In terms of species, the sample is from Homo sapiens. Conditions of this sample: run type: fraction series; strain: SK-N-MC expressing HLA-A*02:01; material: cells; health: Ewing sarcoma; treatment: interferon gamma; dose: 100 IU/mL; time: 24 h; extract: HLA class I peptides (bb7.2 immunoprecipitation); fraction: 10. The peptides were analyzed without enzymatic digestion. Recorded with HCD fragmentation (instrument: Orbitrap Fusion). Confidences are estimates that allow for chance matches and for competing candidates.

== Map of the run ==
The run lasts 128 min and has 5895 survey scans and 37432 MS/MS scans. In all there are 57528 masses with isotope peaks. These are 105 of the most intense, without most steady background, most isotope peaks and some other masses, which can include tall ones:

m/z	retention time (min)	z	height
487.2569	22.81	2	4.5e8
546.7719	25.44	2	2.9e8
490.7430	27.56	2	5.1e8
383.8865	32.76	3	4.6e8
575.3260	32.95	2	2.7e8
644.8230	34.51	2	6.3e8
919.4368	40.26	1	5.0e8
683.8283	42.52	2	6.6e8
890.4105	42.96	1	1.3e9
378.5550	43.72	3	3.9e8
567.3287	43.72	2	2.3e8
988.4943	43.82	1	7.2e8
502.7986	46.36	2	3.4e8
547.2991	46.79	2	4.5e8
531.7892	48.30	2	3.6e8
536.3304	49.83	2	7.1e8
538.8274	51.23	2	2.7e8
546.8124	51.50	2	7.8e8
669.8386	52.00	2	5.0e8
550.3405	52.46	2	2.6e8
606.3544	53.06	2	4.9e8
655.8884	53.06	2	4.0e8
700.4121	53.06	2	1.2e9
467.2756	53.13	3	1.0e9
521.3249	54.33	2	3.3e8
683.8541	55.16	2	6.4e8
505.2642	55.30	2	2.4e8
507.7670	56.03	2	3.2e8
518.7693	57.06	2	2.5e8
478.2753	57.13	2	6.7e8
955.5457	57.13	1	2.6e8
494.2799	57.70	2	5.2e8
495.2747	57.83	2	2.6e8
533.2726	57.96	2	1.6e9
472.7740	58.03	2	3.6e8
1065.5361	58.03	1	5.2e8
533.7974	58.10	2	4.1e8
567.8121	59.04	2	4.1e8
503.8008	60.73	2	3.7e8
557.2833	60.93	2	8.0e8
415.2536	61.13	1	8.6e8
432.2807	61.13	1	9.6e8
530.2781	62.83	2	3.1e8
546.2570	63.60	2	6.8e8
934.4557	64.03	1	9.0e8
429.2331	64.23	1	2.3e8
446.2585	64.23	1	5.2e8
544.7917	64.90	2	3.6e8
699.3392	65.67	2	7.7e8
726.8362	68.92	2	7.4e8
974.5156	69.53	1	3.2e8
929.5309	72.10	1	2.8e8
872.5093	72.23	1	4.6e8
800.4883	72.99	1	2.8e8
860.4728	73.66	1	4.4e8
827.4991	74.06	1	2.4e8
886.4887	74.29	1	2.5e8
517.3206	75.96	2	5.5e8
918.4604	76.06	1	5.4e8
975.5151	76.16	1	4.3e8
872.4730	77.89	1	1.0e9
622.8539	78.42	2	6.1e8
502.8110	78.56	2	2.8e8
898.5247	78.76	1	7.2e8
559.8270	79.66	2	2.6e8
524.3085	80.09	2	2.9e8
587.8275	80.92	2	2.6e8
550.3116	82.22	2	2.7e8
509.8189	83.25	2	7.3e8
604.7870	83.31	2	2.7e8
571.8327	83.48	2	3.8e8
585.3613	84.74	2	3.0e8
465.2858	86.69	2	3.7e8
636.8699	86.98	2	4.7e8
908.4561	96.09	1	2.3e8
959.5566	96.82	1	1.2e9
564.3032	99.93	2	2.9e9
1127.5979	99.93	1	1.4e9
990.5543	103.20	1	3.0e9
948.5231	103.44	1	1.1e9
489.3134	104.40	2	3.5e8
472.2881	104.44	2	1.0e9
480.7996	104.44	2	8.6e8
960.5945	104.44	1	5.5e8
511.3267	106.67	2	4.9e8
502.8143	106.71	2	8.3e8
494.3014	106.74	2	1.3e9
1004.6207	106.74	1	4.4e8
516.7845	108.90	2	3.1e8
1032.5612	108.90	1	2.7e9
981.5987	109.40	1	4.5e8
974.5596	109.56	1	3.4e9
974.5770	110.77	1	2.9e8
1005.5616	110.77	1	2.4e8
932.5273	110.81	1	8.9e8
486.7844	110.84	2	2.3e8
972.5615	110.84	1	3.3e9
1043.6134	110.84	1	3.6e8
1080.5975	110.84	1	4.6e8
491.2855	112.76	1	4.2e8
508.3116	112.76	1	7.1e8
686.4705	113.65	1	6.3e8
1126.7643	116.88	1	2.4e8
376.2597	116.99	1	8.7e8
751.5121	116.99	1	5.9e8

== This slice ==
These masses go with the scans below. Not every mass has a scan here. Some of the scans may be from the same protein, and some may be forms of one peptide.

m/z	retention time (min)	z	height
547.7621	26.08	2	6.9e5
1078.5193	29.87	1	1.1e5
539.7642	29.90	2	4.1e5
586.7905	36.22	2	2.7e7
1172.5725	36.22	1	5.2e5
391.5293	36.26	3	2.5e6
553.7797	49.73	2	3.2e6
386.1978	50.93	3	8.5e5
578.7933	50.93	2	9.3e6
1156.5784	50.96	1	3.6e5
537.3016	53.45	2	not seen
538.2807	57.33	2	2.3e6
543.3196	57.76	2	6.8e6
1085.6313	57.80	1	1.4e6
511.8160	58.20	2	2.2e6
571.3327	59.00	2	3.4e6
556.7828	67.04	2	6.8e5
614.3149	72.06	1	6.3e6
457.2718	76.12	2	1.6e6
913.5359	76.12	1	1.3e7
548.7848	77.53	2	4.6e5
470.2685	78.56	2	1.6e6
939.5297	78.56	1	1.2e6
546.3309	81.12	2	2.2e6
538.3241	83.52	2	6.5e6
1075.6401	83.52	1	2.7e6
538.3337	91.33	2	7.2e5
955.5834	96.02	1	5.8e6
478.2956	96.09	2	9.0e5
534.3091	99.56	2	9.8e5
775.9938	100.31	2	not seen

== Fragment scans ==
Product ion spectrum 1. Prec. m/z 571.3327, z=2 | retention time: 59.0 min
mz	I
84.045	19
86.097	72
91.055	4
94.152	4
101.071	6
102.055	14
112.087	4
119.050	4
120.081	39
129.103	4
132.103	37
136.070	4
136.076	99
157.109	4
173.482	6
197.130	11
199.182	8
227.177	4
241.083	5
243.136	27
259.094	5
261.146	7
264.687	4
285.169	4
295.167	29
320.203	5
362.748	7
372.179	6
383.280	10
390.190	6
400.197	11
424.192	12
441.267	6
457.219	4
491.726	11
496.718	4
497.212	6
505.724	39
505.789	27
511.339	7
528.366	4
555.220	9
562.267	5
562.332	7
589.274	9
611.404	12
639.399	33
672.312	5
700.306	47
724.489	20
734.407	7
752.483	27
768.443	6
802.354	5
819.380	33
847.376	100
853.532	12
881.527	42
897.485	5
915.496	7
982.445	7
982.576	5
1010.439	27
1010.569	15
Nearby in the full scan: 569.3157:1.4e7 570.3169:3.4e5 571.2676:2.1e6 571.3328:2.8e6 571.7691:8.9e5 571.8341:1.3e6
Matches:
1. LLRQQIEEL, 99%
Source protein: Upstream stimulatory factor 2 (USF2, Q15853)
Fragment assignments: 132.103 (y1), 261.146 (y2), 390.190 (y3), 915.496 (y7), 227.177 (b2), 383.280 (b3), 511.339 (b4), 639.399 (b5), 320.203 (b5^2), 752.483 (b6), 881.527 (b7), 441.267 (b7^2), 1010.569 (b8), 505.789 (b8^2), 243.136 (y2-H2O), 372.179 (y3-H2O), 897.485 (y7-H2O), 199.182 (a2), 611.404 (a5), 724.489 (a6), 853.532 (a7), 982.576 (a8), 562.332 (precursor-H2O^2), 84.045 (Imm-E-H2O), 86.097 (Imm-L/I), 101.071 (Imm-Q), 102.055 (Imm-E), 112.087 (Imm-R-NH3)

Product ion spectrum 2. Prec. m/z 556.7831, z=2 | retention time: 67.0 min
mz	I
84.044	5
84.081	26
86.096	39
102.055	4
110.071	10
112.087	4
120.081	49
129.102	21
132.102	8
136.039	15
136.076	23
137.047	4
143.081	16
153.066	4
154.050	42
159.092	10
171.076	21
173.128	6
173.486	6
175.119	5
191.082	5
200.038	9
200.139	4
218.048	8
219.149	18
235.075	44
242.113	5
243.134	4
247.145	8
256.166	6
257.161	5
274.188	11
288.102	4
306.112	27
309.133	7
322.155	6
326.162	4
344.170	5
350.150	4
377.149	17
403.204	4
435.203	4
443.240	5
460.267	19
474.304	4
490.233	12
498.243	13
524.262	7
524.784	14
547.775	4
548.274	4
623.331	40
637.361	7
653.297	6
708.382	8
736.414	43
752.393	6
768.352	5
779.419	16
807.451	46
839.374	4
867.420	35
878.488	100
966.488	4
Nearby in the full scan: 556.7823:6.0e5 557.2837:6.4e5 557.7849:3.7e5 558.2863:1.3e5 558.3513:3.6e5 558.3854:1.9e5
Matches:
1. SM(+15.99)AALYWRV, 99%
Source protein: Tetratricopeptide repeat protein 17 (TTC17, Q96AE7)
Fragment assignments: 274.188 (y2), 460.267 (y3), 623.331 (y4), 736.414 (y5), 807.451 (y6), 878.488 (y7), 235.075 (b2), 306.112 (b3), 377.149 (b4), 490.233 (b5), 653.297 (b6), 839.374 (b7), 498.243 (b8^2), 257.161 (y2-NH3), 443.240 (y3-NH3), 171.076 (b2-CH4SO), 242.113 (b3-CH4SO), 288.102 (b3-H2O), 524.784 (precursor-CH4SO^2), 547.775 (precursor-H2O^2), 548.274 (precursor-NH3^2), 143.081 (internal AA), 256.166 (internal AAL), 322.155 (internal YW-CO), 350.150 (internal YW), 403.204 (internal M(+15.99)AAL), 86.096 (Imm-L/I), 112.087 (Imm-R-NH3), 136.076 (Imm-Y), 159.092 (Imm-W)
Likely also present: FVDDYTVRV, charge 2, m/z 557.28; its peaks: 247.145 (b2), 474.304 (y4), 752.393 (y6), 867.420 (y7), 966.488 (y8)

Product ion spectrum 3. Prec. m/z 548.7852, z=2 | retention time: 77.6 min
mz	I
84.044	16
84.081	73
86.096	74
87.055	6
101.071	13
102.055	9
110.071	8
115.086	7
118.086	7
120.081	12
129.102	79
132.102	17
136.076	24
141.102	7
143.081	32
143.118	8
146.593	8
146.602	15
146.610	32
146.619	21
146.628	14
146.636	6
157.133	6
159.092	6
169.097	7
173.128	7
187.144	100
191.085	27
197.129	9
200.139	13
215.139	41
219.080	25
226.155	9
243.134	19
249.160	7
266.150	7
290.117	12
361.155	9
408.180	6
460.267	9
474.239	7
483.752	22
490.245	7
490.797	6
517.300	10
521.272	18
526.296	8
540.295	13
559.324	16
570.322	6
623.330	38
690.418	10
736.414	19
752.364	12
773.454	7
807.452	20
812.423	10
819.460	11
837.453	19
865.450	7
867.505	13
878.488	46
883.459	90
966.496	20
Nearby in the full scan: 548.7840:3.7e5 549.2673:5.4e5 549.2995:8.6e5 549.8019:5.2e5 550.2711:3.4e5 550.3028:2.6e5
Against scan 2, this peptide measures about 16.00 Da lighter. Recurring here: scan 2's y3, y4, y5, y6 and y7. Moved by the same mass, divided by the ion's charge: that scan's b2 to 219.080, b3 to 290.117, b4 to 361.155, b5 to 474.239, b8^2 to 490.245.
Matches:
1. SMAALYWRV, 99%
Source protein: Tetratricopeptide repeat protein 17 (TTC17, Q96AE7)
Fragment assignments: 118.086 (y1), 460.267 (y3), 623.330 (y4), 736.414 (y5), 807.452 (y6), 878.488 (y7), 219.080 (b2), 290.117 (b3), 361.155 (b4), 474.239 (b5), 490.245 (b8^2), 191.085 (a2), 86.096 (Imm-L/I), 136.076 (Imm-Y), 159.092 (Imm-W)
Likely also present: TLAKYLM(+15.99)EL, charge 2, m/z 549.30; its peaks: 132.102 (y1), 215.139 (b2), 408.180 (y3), 690.418 (b6), 812.423 (y6), 837.453 (b7), 883.459 (y7), 966.496 (b8)

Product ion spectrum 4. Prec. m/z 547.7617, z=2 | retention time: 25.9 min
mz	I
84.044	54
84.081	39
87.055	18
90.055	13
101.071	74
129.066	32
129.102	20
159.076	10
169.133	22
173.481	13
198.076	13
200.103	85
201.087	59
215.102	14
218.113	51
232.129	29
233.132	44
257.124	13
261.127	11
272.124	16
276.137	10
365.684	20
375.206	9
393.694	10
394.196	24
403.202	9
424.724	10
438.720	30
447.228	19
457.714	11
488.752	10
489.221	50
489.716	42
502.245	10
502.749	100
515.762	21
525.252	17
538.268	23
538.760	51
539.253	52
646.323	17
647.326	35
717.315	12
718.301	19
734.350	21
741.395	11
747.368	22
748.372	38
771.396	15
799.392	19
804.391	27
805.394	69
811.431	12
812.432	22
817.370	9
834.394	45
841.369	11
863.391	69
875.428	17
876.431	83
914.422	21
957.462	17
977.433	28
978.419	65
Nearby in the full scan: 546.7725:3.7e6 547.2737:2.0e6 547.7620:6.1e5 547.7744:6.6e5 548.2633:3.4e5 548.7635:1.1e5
Matches:
1. M(+15.99)ISRETENV, 98%
Source protein: Spectrin alpha chain, non-erythrocytic 1 (SPTAN1, Q13813)
Fragment assignments: 232.129 (y2), 747.368 (y6), 834.394 (y7), 261.127 (b2), 734.350 (b6), 863.391 (b7), 977.433 (b8), 489.221 (b8^2), 215.102 (y2-NH3), 817.370 (y7-NH3), 799.392 (b7-CH4SO), 233.132 (a2), 515.762 (precursor-CH4SO^2), 538.760 (precursor-H2O^2), 84.044 (Imm-E-H2O), 87.055 (Imm-N)
Likely also present: KM(+15.99)VGDVTGAQA, charge 2, m/z 546.77; its peaks: 90.055 (y1), 218.113 (y2), 276.137 (b2), 375.206 (b3), 646.323 (b6), 804.391 (b8), 875.428 (b9)

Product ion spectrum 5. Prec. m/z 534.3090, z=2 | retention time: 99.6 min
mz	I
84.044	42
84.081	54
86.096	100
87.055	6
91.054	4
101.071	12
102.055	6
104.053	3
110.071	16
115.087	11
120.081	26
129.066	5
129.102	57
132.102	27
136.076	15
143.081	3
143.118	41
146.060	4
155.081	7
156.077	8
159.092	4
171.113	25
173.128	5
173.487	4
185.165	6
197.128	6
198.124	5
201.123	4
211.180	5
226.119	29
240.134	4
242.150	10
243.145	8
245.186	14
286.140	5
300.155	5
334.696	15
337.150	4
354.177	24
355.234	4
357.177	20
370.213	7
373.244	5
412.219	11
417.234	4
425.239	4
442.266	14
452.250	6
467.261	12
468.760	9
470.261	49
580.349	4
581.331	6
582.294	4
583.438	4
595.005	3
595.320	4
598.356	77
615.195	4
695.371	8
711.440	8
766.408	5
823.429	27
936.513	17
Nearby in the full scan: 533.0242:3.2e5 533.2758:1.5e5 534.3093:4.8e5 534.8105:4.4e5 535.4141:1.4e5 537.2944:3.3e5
Matches:
1. GLADLPQQLL, 99%
Source protein: Glutamate-rich WD repeat-containing protein 1 (GRWD1, Q9BQ67)
Fragment assignments: 132.102 (y1), 245.186 (y2), 373.244 (y3), 598.356 (y5), 711.440 (y6), 171.113 (b2), 242.150 (b3), 357.177 (b4), 470.261 (b5), 695.371 (b7), 823.429 (b8), 936.513 (b9), 355.234 (y3-H2O), 581.331 (y5-NH3), 452.250 (b5-H2O), 143.118 (a2), 442.266 (a5), 198.124 (internal PQ-CO), 226.119 (internal PQ), 300.155 (internal LAD), 354.177 (internal PQQ), 467.261 (internal LPQQ), 84.044 (Imm-Q-NH3), 86.096 (Imm-L/I), 101.071 (Imm-Q)

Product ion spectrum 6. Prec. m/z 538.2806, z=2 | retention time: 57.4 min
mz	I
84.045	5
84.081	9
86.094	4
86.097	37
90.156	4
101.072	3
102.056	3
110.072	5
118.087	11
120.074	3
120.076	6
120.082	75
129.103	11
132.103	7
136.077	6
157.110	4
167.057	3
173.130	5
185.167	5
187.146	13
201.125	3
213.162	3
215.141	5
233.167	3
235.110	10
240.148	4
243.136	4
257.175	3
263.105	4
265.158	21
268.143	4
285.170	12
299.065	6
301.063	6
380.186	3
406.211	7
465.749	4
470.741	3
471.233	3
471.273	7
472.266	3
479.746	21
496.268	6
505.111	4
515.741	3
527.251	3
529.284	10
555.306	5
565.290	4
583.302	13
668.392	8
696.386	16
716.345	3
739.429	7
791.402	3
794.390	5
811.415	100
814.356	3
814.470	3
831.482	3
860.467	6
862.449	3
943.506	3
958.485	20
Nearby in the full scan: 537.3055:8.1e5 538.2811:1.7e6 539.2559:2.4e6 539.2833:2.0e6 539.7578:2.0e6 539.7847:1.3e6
Matches:
1. RQPNSLDFV, 99%
Source protein: T-complex protein 11-like protein 1 (TCP11L1, Q9NUJ3)
Fragment assignments: 118.087 (y1), 265.158 (y2), 380.186 (y3), 791.402 (y7), 285.170 (b2), 496.268 (b4), 583.302 (b5), 696.386 (b6), 811.415 (b7), 406.211 (b7^2), 958.485 (b8), 479.746 (b8^2), 268.143 (b2-NH3), 565.290 (b5-H2O), 794.390 (b7-NH3), 470.741 (b8-H2O^2), 471.233 (b8-NH3^2), 257.175 (a2), 555.306 (a5), 668.392 (a6), 529.284 (precursor-H2O^2), 173.130 (internal SL-CO), 201.125 (internal SL), 235.110 (internal DF-CO), 263.105 (internal DF), 527.251 (internal PNSLD), 84.045 (Imm-Q-NH3), 86.097 (Imm-L/I), 101.072 (Imm-Q), 120.082 (Imm-F)

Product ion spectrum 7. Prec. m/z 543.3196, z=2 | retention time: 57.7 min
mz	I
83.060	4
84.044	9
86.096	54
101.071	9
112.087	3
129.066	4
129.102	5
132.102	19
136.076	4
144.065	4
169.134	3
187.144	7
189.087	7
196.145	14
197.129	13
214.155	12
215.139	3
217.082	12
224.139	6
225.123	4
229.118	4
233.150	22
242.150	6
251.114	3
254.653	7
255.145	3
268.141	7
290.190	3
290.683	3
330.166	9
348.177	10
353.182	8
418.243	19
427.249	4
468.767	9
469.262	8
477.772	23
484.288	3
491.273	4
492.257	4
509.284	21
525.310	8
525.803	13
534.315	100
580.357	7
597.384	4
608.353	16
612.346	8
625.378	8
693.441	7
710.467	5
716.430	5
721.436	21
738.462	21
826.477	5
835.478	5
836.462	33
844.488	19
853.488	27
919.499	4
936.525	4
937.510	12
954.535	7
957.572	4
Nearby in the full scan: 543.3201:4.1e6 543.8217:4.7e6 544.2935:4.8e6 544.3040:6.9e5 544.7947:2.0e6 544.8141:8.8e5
Matches:
1. QLQRVIDTI, 99%
Source protein: Thymidylate synthase (TYMS, P04818)
Fragment assignments: 132.102 (y1), 233.150 (y2), 348.177 (y3), 716.430 (y6), 844.488 (y7), 957.572 (y8), 242.150 (b2), 625.378 (b5), 738.462 (b6), 853.488 (b7), 427.249 (b7^2), 954.535 (b8), 477.772 (b8^2), 215.139 (y2-H2O), 330.166 (y3-H2O), 826.477 (y7-H2O), 224.139 (b2-H2O), 225.123 (b2-NH3), 353.182 (b3-NH3), 509.284 (b4-NH3), 254.653 (b4-H2O^2), 255.145 (b4-NH3^2), 608.353 (b5-NH3), 721.436 (b6-NH3), 835.478 (b7-H2O), 836.462 (b7-NH3), 418.243 (b7-H2O^2), 936.525 (b8-H2O), 937.510 (b8-NH3), 468.767 (b8-H2O^2), 469.262 (b8-NH3^2), 101.071 (a1), 214.155 (a2), 597.384 (a5), 710.467 (a6), 534.315 (precursor-H2O^2), 189.087 (internal DT-CO), 217.082 (internal DT), 229.118 (internal ID), 484.288 (internal RVID), 84.044 (Imm-Q-NH3), 86.096 (Imm-L/I), 112.087 (Imm-R-NH3)

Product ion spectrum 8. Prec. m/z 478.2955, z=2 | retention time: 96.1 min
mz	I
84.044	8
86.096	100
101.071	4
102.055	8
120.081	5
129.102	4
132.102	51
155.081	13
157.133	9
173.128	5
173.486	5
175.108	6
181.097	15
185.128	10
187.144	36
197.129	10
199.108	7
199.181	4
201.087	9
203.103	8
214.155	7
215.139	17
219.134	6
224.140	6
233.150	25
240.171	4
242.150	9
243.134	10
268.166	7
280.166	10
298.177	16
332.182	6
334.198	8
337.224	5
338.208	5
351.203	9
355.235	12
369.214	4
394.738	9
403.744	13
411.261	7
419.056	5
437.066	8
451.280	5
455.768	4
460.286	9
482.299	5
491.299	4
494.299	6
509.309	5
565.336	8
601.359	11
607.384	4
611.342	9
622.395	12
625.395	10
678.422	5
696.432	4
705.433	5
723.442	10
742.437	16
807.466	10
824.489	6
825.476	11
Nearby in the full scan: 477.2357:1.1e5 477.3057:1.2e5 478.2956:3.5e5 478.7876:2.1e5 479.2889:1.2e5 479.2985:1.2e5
Matches:
1. QLLPGITTL, 99%
Source protein: PiggyBac transposable element-derived protein 1 (PGBD1, Q96JS3)
Fragment assignments: 132.102 (y1), 233.150 (y2), 334.198 (y3), 601.359 (y6), 242.150 (b2), 355.235 (b3), 509.309 (b5), 622.395 (b6), 723.442 (b7), 824.489 (b8), 215.139 (y2-H2O), 696.432 (y7-H2O), 224.140 (b2-H2O), 337.224 (b3-H2O), 338.208 (b3-NH3), 491.299 (b5-H2O), 705.433 (b7-H2O), 807.466 (b8-NH3), 101.071 (a1), 214.155 (a2), 155.081 (internal PG), 175.108 (internal TT-CO), 203.103 (internal TT), 268.166 (internal LPG), 369.214 (internal PGIT), 84.044 (Imm-Q-NH3), 86.096 (Imm-L/I)
Likely also present: TLPTVIAEL, charge 2, m/z 478.79; its peaks: 332.182 (y3), 625.395 (b6), 742.437 (y7), 825.476 (b8)

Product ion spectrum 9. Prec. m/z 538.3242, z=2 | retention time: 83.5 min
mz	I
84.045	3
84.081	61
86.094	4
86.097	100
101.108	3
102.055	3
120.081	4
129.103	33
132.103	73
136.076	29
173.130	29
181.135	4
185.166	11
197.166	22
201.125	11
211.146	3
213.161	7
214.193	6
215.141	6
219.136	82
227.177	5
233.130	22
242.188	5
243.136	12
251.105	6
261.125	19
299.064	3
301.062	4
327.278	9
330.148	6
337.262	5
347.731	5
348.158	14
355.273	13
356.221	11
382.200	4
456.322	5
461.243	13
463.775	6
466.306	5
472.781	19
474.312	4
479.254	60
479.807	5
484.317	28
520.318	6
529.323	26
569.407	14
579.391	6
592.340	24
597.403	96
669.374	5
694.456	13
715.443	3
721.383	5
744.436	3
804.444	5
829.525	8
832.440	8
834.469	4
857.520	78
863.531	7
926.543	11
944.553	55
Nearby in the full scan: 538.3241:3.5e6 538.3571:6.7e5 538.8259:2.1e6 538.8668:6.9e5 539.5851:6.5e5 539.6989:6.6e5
Matches:
1. KILELPYSI, 99%
Source protein: Tetratricopeptide repeat protein 17 (TTC17, Q96AE7)
Fragment assignments: 132.103 (y1), 219.136 (y2), 382.200 (y3), 479.254 (y4), 592.340 (y5), 721.383 (y6), 834.469 (y7), 242.188 (b2), 355.273 (b3), 484.317 (b4), 597.403 (b5), 694.456 (b6), 347.731 (b6^2), 857.520 (b7), 944.553 (b8), 472.781 (b8^2), 201.125 (y2-H2O), 461.243 (y4-H2O), 337.262 (b3-H2O), 466.306 (b4-H2O), 579.391 (b5-H2O), 926.543 (b8-H2O), 463.775 (b8-H2O^2), 101.108 (a1), 214.193 (a2), 327.278 (a3), 456.322 (a4), 569.407 (a5), 829.525 (a7), 529.323 (precursor-H2O^2), 211.146 (internal LP), 215.141 (internal LE-CO), 227.177 (internal IL), 233.130 (internal PY-CO), 243.136 (internal LE), 251.105 (internal YS), 261.125 (internal PY), 330.148 (internal PYS-H2O), 348.158 (internal PYS), 356.221 (internal ILE), 84.045 (Imm-E-H2O), 84.081 (Imm-K-NH3), 86.097 (Imm-L/I), 102.055 (Imm-E), 136.076 (Imm-Y)

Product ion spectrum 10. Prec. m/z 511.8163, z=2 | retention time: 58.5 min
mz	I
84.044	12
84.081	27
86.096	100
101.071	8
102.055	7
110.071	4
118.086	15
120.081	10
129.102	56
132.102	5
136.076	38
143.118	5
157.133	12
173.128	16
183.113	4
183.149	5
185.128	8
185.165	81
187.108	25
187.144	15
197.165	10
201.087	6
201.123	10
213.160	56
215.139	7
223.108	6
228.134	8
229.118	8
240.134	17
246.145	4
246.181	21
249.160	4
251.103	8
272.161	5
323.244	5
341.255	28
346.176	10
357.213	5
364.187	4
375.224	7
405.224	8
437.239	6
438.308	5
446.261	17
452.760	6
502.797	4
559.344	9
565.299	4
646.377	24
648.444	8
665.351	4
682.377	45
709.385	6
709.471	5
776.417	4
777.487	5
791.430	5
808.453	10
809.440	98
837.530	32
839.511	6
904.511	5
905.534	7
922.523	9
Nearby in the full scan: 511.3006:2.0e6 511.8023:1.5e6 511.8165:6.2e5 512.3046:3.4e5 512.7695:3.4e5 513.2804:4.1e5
Matches:
1. KVLPPLEQV, 99%
Source protein: Lysine-specific demethylase 6B (KDM6B, O15054)
Fragment assignments: 118.086 (y1), 246.145 (y2), 682.377 (y6), 341.255 (b3), 438.308 (b4), 648.444 (b6), 777.487 (b7), 228.134 (y2-H2O), 229.118 (y2-NH3), 665.351 (y6-NH3), 323.244 (b3-H2O), 437.239 (internal PPLE), 565.299 (internal PPLEQ), 84.044 (Imm-E-H2O), 84.081 (Imm-K-NH3), 86.096 (Imm-L/I), 101.071 (Imm-Q), 102.055 (Imm-E)
Likely also present: VLYSIAEKV, charge 2, m/z 511.30; its peaks: 213.160 (b2), 246.181 (y2), 375.224 (y3), 446.261 (y4), 559.344 (y5), 646.377 (y6), 776.417 (b7), 809.440 (y7), 904.511 (b8), 922.523 (y8)

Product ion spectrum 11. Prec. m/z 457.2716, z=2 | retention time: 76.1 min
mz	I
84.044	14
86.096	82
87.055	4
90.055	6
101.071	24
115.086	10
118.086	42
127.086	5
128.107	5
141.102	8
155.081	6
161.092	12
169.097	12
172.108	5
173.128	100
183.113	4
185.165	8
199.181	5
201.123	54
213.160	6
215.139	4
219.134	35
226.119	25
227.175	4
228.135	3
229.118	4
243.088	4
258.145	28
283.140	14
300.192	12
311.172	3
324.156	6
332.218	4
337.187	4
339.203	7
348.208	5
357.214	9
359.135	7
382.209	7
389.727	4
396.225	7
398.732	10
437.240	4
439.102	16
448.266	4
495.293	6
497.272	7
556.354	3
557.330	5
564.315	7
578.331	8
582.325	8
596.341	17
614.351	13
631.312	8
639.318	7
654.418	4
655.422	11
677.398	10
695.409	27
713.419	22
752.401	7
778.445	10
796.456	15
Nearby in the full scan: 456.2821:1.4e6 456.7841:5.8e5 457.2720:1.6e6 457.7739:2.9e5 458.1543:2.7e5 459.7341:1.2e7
Matches:
1. SIVGPQLTV, 99%
Source protein: Vacuolar fusion protein CCZ1 homolog (CCZ1, P86791)
Fragment assignments: 118.086 (y1), 219.134 (y2), 332.218 (y3), 557.330 (y5), 614.351 (y6), 713.419 (y7), 201.123 (b2), 300.192 (b3), 357.214 (b4), 582.325 (b6), 695.409 (b7), 796.456 (b8), 596.341 (y6-H2O), 183.113 (b2-H2O), 339.203 (b4-H2O), 564.315 (b6-H2O), 677.398 (b7-H2O), 778.445 (b8-H2O), 173.128 (a2), 448.266 (precursor-H2O^2), 127.086 (internal GP-CO), 155.081 (internal GP), 185.165 (internal IV-CO), 213.160 (internal IV), 215.139 (internal LT), 226.119 (internal PQ), 283.140 (internal GPQ), 382.209 (internal VGPQ), 396.225 (internal GPQL), 84.044 (Imm-Q-NH3), 86.096 (Imm-L/I), 101.071 (Imm-Q)

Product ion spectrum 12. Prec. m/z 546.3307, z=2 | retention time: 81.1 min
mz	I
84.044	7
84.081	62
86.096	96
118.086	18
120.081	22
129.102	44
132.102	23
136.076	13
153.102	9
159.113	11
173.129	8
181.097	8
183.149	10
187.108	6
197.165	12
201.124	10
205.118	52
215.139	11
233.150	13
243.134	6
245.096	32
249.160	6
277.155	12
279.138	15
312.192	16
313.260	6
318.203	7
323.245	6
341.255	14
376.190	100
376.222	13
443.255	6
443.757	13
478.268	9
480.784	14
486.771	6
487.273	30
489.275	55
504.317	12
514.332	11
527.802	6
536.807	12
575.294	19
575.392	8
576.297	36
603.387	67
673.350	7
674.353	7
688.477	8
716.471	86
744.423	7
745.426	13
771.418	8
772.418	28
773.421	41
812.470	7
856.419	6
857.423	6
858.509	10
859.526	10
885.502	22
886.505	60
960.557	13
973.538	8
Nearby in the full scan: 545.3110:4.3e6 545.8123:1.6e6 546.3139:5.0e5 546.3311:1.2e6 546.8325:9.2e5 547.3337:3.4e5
Matches:
1. KVIYVLPM(+15.99)L, 99%
Source protein: Leucine--tRNA ligase, cytoplasmic (LARS1, Q9P2J5)
Fragment assignments: 132.102 (y1), 279.138 (y2), 376.190 (y3), 489.275 (y4), 341.255 (b3), 504.317 (b4), 603.387 (b5), 716.471 (b6), 960.557 (b8), 480.784 (b8^2), 215.139 (y2-CH4SO), 312.192 (y3-CH4SO), 323.245 (b3-H2O), 313.260 (a3), 575.392 (a5), 688.477 (a6), 514.332 (precursor-CH4SO^2), 376.222 (internal VIY), 84.081 (Imm-K-NH3), 86.096 (Imm-L/I), 136.076 (Imm-Y)

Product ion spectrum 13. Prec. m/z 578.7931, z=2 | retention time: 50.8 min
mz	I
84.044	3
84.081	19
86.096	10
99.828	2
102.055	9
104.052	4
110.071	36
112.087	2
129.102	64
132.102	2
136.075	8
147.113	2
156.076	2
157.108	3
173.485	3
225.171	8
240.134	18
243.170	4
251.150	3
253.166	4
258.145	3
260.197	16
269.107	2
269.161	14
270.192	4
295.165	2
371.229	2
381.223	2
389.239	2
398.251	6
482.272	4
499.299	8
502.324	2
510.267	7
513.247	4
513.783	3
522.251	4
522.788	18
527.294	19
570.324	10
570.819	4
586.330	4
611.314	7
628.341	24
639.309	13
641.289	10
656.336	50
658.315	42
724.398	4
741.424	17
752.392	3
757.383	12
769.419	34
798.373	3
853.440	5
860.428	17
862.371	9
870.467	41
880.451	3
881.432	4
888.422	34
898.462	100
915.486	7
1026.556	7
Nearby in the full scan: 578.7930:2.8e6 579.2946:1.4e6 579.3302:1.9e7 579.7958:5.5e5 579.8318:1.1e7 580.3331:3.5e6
Matches:
1. RLSEGDVMHL, 99%
Source protein: Melanoma antigen preferentially expressed in tumors (PRAME, P78395)
Fragment assignments: 132.102 (y1), 269.161 (y2), 270.192 (b2), 658.315 (b6), 757.383 (b7), 888.422 (b8), 513.247 (b9^2), 251.150 (y2-H2O), 253.166 (b2-NH3), 641.289 (b6-NH3), 860.428 (a8), 84.044 (Imm-E-H2O), 86.096 (Imm-L/I), 102.055 (Imm-E), 104.052 (Imm-M), 110.071 (Imm-H), 112.087 (Imm-R-NH3)
Likely also present: RLQEELEKL, charge 2, m/z 579.33; its peaks: 260.197 (y2), 389.239 (y3), 398.251 (b3), 502.324 (y4), 527.294 (b4), 656.336 (b5), 769.419 (b6), 898.462 (b7), 1026.556 (b8)

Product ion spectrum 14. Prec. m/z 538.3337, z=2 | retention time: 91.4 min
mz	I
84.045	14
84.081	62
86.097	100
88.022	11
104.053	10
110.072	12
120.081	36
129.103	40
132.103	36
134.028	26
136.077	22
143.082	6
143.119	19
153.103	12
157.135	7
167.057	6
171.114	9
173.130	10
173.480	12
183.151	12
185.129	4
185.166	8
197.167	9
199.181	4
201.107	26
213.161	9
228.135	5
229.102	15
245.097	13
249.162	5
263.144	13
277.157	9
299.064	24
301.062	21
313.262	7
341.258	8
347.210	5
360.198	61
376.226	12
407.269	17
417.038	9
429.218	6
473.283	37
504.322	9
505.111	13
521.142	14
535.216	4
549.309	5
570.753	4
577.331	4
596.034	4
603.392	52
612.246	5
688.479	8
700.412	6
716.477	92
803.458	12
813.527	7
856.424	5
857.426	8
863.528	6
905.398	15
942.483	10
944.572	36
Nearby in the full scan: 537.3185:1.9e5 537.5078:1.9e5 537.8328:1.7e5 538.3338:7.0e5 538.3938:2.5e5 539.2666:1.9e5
Relative to scan 12, the neutral mass is about 15.99 Da lighter. Recurring here: scan 12's b3, b4, b5, b6 and y1. Moved by the same mass: scan 12's b8 to 944.572, y2 to 263.144, y3 to 360.198, y4 to 473.283.
Matches:
1. KVIYVLPML, 99%
Source protein: Leucine--tRNA ligase, cytoplasmic (LARS1, Q9P2J5)
Fragment assignments: 132.103 (y1), 263.144 (y2), 360.198 (y3), 473.283 (y4), 341.258 (b3), 504.322 (b4), 603.392 (b5), 716.477 (b6), 813.527 (b7), 407.269 (b7^2), 944.572 (b8), 313.262 (a3), 688.479 (a6), 185.166 (internal VI-CO), 201.107 (internal PM-CO), 213.161 (internal VI), 229.102 (internal PM), 249.162 (internal IY-CO), 277.157 (internal IY), 376.226 (internal VIY), 84.081 (Imm-K-NH3), 86.097 (Imm-L/I), 104.053 (Imm-M), 136.077 (Imm-Y)

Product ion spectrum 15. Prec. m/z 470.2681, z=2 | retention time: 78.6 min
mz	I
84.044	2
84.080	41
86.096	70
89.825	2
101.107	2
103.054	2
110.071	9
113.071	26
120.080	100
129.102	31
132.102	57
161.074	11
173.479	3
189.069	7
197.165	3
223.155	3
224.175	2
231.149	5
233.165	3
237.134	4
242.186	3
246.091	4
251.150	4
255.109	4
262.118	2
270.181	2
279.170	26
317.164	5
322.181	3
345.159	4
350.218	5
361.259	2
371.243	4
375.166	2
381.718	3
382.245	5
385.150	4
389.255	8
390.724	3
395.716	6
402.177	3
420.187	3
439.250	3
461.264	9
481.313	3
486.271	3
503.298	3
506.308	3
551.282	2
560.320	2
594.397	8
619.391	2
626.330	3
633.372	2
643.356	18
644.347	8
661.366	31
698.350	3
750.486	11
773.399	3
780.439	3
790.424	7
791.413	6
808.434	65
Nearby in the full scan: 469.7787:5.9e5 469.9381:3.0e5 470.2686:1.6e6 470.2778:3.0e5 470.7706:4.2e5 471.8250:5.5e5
Matches:
1. KLFNGTFL, 99%
Source protein: Vacuolar fusion protein CCZ1 homolog (CCZ1, P86791)
Fragment assignments: 132.102 (y1), 279.170 (y2), 551.282 (y5), 698.350 (y6), 242.186 (b2), 389.255 (b3), 503.298 (b4), 560.320 (b5), 661.366 (b6), 808.434 (b7), 224.175 (b2-H2O), 371.243 (b3-H2O), 486.271 (b4-NH3), 643.356 (b6-H2O), 322.181 (b6-H2O^2), 790.424 (b7-H2O), 791.413 (b7-NH3), 395.716 (b7-H2O^2), 101.107 (a1), 361.259 (a3), 633.372 (a6), 780.439 (a7), 461.264 (precursor-H2O^2), 262.118 (internal FN), 420.187 (internal FNGT), 84.080 (Imm-K-NH3), 86.096 (Imm-L/I), 120.080 (Imm-F)
Likely also present: GMGVIVHII, charge 2, m/z 469.78; its peaks: 189.069 (b2), 246.091 (b3), 345.159 (b4), 382.245 (y3), 481.313 (y4), 594.397 (y5), 750.486 (y7)

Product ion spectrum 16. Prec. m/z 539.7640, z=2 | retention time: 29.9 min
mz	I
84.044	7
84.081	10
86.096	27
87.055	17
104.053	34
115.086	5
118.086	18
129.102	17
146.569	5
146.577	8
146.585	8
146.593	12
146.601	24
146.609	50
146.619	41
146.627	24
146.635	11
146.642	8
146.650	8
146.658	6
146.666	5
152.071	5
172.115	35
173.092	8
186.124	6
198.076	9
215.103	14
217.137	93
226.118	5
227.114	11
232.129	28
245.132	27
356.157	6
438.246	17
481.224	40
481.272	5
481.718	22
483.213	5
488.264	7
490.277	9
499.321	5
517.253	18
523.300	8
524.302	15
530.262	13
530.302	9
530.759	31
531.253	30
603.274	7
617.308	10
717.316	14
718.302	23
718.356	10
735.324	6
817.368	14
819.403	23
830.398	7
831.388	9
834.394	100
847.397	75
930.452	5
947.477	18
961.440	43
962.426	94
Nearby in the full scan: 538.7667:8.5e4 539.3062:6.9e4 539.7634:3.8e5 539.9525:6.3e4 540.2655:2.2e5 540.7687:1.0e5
Against scan 4, the neutral mass is about 16.00 Da lighter. Shared peaks include that scan's y2 and y7. Moved by the same mass, divided by the ion's charge: that scan's b2 to 245.132, b6 to 718.356, b7 to 847.397, b8 to 961.440, b8^2 to 481.224.
Matches:
1. MISRETENV, 99%
Source protein: Spectrin alpha chain, non-erythrocytic 1 (SPTAN1, Q13813)
Fragment assignments: 118.086 (y1), 232.129 (y2), 834.394 (y7), 947.477 (y8), 245.132 (b2), 488.264 (b4), 617.308 (b5), 718.356 (b6), 847.397 (b7), 961.440 (b8), 481.224 (b8^2), 215.103 (y2-NH3), 817.368 (y7-NH3), 930.452 (y8-NH3), 217.137 (a2), 819.403 (a7), 530.759 (precursor-H2O^2), 531.253 (precursor-NH3^2), 84.044 (Imm-E-H2O), 86.096 (Imm-L/I), 87.055 (Imm-N), 104.053 (Imm-M)

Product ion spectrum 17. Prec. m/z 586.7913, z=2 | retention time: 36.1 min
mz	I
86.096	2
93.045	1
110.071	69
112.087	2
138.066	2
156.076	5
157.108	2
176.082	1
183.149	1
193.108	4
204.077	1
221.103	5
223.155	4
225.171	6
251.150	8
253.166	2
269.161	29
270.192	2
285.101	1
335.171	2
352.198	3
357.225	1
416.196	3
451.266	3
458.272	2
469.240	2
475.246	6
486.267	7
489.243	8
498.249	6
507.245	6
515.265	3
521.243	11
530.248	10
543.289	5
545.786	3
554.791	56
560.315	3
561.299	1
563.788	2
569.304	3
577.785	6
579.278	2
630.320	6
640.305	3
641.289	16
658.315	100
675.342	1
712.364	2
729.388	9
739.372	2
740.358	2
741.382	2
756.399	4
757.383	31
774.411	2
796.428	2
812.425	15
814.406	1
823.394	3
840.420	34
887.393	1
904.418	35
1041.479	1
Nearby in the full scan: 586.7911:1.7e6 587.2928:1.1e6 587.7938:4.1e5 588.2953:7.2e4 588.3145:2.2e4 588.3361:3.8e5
Against scan 13, the neutral mass is about 16.00 Da heavier. The peaks in common include scan 13's b2, b6, b7 and y2. Moved by the same mass, divided by the ion's charge: that scan's b8 to 904.418, b9^2 to 521.243.
Matches:
1. RLSEGDVM(+15.99)HL, 99%
Source protein: Melanoma antigen preferentially expressed in tumors (PRAME, P78395)
Fragment assignments: 269.161 (y2), 416.196 (y3), 515.265 (y4), 270.192 (b2), 357.225 (b3), 486.267 (b4), 543.289 (b5), 658.315 (b6), 757.383 (b7), 904.418 (b8), 1041.479 (b9), 521.243 (b9^2), 251.150 (y2-H2O), 352.198 (y3-CH4SO), 451.266 (y4-CH4SO), 253.166 (b2-NH3), 469.240 (b4-NH3), 640.305 (b6-H2O), 641.289 (b6-NH3), 739.372 (b7-H2O), 740.358 (b7-NH3), 840.420 (b8-CH4SO), 887.393 (b8-NH3), 458.272 (a4), 630.320 (a6), 729.388 (a7), 554.791 (precursor-CH4SO^2), 577.785 (precursor-H2O^2), 285.101 (internal M(+15.99)H), 86.096 (Imm-L/I), 110.071 (Imm-H), 112.087 (Imm-R-NH3)

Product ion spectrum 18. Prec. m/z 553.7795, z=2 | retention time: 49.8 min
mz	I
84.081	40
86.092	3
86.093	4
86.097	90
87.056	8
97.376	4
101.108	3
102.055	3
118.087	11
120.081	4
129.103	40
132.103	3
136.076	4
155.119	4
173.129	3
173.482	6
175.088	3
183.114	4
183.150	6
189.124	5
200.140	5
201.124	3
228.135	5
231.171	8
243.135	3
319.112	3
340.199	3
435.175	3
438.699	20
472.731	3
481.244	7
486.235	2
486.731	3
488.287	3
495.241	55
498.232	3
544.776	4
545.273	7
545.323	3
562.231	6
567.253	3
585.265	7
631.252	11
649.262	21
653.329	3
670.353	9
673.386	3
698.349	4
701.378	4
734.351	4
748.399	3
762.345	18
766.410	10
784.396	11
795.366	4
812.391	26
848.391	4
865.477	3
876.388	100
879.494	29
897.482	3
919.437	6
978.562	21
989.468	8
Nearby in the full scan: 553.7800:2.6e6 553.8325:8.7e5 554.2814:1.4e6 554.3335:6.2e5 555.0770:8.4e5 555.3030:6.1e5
Matches:
1. RM(+15.99)EESLNIV, 99%
Source protein: Vacuolar fusion protein CCZ1 homolog (CCZ1, P86791)
Fragment assignments: 118.087 (y1), 231.171 (y2), 562.231 (b4), 649.262 (b5), 762.345 (b6), 876.388 (b7), 438.699 (b7^2), 989.468 (b8), 495.241 (b8^2), 498.232 (b4-CH4SO), 585.265 (b5-CH4SO), 631.252 (b5-H2O), 698.349 (b6-CH4SO), 812.391 (b7-CH4SO), 486.235 (b8-H2O^2), 486.731 (b8-NH3^2), 734.351 (a6), 848.391 (a7), 544.776 (precursor-H2O^2), 545.273 (precursor-NH3^2), 173.129 (internal SL-CO), 183.114 (internal SL-H2O), 200.140 (internal LN-CO), 201.124 (internal SL), 228.135 (internal LN), 86.097 (Imm-L/I), 87.056 (Imm-N), 102.055 (Imm-E)

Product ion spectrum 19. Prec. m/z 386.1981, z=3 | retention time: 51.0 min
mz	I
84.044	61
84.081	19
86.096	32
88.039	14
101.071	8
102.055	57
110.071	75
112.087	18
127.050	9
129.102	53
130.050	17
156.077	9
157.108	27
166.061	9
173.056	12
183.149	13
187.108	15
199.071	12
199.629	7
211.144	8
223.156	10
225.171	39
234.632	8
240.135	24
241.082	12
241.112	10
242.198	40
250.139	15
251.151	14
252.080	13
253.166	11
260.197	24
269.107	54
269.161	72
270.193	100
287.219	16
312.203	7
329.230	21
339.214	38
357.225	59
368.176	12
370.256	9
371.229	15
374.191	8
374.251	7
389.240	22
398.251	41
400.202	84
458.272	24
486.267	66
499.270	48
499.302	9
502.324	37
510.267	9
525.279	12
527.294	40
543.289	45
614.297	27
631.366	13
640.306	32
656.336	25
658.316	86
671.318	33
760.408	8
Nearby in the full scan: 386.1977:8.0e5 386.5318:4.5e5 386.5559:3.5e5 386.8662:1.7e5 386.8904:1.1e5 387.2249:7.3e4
Same neutral mass as scan 13, in a different charge state and at about the same time. The peaks in common include scan 13's b2, b6 and y2.
Matches:
1. RLSEGDVMHL, 99%
Source protein: Melanoma antigen preferentially expressed in tumors (PRAME, P78395)
Fragment assignments: 269.161 (y2), 400.202 (y3), 499.270 (y4), 250.139 (y4^2), 614.297 (y5), 671.318 (y6), 270.193 (b2), 357.225 (b3), 486.267 (b4), 543.289 (b5), 658.316 (b6), 251.151 (y2-H2O), 253.166 (b2-NH3), 339.214 (b3-H2O), 234.632 (b4-H2O^2), 525.279 (b5-H2O), 640.306 (b6-H2O), 242.198 (a2), 329.230 (a3), 458.272 (a4), 173.056 (internal GD), 241.112 (internal MH-CO), 269.107 (internal MH), 368.176 (internal VMH), 84.044 (Imm-E-H2O), 86.096 (Imm-L/I), 88.039 (Imm-D), 102.055 (Imm-E), 110.071 (Imm-H), 112.087 (Imm-R-NH3)
Likely also present: RLQEELEKL, charge 3, m/z 386.56; its peaks: 260.197 (y2), 389.240 (y3), 398.251 (b3), 502.324 (y4), 527.294 (b4), 631.366 (y5), 656.336 (b5), 760.408 (y6)

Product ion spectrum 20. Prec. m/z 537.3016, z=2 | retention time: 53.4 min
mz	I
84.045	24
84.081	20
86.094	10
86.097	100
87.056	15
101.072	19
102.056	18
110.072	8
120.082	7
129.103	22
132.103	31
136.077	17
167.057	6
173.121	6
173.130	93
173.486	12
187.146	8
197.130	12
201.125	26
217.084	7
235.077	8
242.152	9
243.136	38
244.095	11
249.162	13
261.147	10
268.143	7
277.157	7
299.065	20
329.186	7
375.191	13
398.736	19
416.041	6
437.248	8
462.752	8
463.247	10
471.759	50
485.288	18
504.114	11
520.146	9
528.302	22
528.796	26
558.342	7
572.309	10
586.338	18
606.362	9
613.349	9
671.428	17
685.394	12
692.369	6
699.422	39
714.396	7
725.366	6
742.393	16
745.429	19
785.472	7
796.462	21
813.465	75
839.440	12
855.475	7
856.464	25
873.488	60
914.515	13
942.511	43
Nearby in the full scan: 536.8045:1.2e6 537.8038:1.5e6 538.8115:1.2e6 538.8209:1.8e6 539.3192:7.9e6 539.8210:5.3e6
Matches:
1. SLQRTLNEL, 99%
Source protein: Tetratricopeptide repeat protein 17 (TTC17, Q96AE7)
Fragment assignments: 132.103 (y1), 261.147 (y2), 375.191 (y3), 745.429 (y6), 873.488 (y7), 437.248 (y7^2), 201.125 (b2), 329.186 (b3), 485.288 (b4), 586.338 (b5), 699.422 (b6), 813.465 (b7), 942.511 (b8), 471.759 (b8^2), 243.136 (y2-H2O), 855.475 (y7-H2O), 856.464 (y7-NH3), 462.752 (b8-H2O^2), 463.247 (b8-NH3^2), 173.130 (a2), 558.342 (a5), 671.428 (a6), 785.472 (a7), 914.515 (a8), 528.302 (precursor-H2O^2), 528.796 (precursor-NH3^2), 242.152 (internal LQ), 244.095 (internal NE), 84.045 (Imm-E-H2O), 86.097 (Imm-L/I), 87.056 (Imm-N), 101.072 (Imm-Q), 102.056 (Imm-E)

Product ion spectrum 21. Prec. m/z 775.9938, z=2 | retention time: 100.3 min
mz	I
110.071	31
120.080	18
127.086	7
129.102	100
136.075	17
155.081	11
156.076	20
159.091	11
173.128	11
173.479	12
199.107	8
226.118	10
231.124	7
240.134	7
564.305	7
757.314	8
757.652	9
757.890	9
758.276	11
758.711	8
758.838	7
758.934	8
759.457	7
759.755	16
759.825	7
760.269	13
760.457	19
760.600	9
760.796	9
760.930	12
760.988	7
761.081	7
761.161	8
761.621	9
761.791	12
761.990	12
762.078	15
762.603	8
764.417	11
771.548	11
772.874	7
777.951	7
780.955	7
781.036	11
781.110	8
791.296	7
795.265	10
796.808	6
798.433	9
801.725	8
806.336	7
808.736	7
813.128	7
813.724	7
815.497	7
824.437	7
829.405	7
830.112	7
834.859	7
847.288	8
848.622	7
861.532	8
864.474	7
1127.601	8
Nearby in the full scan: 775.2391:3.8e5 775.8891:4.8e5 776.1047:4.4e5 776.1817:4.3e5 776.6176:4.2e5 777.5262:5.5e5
Matches: none found

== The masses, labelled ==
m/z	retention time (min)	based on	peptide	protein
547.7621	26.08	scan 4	M(+15.99)ISRETENV	SPTAN1
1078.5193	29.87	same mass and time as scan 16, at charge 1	MISRETENV	SPTAN1
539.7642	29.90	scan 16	MISRETENV	SPTAN1
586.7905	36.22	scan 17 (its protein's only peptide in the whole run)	RLSEGDVM(+15.99)HL	PRAME (rests on one peptide)
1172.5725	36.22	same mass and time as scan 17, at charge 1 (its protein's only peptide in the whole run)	RLSEGDVM(+15.99)HL	PRAME (rests on one peptide)
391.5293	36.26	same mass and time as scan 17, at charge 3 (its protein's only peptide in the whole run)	RLSEGDVM(+15.99)HL	PRAME (rests on one peptide)
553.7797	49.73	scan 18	RM(+15.99)EESLNIV	CCZ1
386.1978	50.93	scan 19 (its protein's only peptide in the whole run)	RLSEGDVMHL	PRAME (rests on one peptide)
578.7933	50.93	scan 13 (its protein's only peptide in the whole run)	RLSEGDVMHL	PRAME (rests on one peptide)
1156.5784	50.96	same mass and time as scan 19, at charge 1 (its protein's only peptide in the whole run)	RLSEGDVMHL	PRAME (rests on one peptide)
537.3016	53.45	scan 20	SLQRTLNEL	TTC17
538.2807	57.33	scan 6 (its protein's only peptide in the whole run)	RQPNSLDFV	TCP11L1 (rests on one peptide)
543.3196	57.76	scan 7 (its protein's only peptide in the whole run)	QLQRVIDTI	TYMS (rests on one peptide)
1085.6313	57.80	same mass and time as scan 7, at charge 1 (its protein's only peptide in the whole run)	QLQRVIDTI	TYMS (rests on one peptide)
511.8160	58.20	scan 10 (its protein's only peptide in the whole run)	KVLPPLEQV	KDM6B (rests on one peptide)
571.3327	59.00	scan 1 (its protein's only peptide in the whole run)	LLRQQIEEL	USF2 (rests on one peptide)
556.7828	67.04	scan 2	SM(+15.99)AALYWRV	TTC17
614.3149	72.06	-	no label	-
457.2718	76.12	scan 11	SIVGPQLTV	CCZ1
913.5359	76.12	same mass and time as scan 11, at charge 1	SIVGPQLTV	CCZ1
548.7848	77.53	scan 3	SMAALYWRV	TTC17
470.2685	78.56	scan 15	KLFNGTFL	CCZ1
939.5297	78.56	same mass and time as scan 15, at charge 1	KLFNGTFL	CCZ1
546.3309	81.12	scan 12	KVIYVLPM(+15.99)L	LARS1
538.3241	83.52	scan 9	KILELPYSI	TTC17
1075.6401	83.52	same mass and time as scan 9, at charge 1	KILELPYSI	TTC17
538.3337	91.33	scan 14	KVIYVLPML	LARS1
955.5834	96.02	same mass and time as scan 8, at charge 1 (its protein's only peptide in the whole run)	QLLPGITTL	PGBD1 (rests on one peptide)
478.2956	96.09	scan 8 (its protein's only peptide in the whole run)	QLLPGITTL	PGBD1 (rests on one peptide)
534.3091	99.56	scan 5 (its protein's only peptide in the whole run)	GLADLPQQLL	GRWD1 (rests on one peptide)
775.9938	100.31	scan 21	no label	-

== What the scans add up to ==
- Scans 2, 3, 9 and 20: 3 peptides of Tetratricopeptide repeat protein 17 (TTC17, Q96AE7). These scans cover residues 162-170, 354-362 and 1019-1027 of its 1141 residues.
- Scans 11, 15 and 18: 3 peptides of Vacuolar fusion protein CCZ1 homolog (CCZ1, P86791). These scans cover residues 146-153, 212-220 and 344-352 of its 482 residues.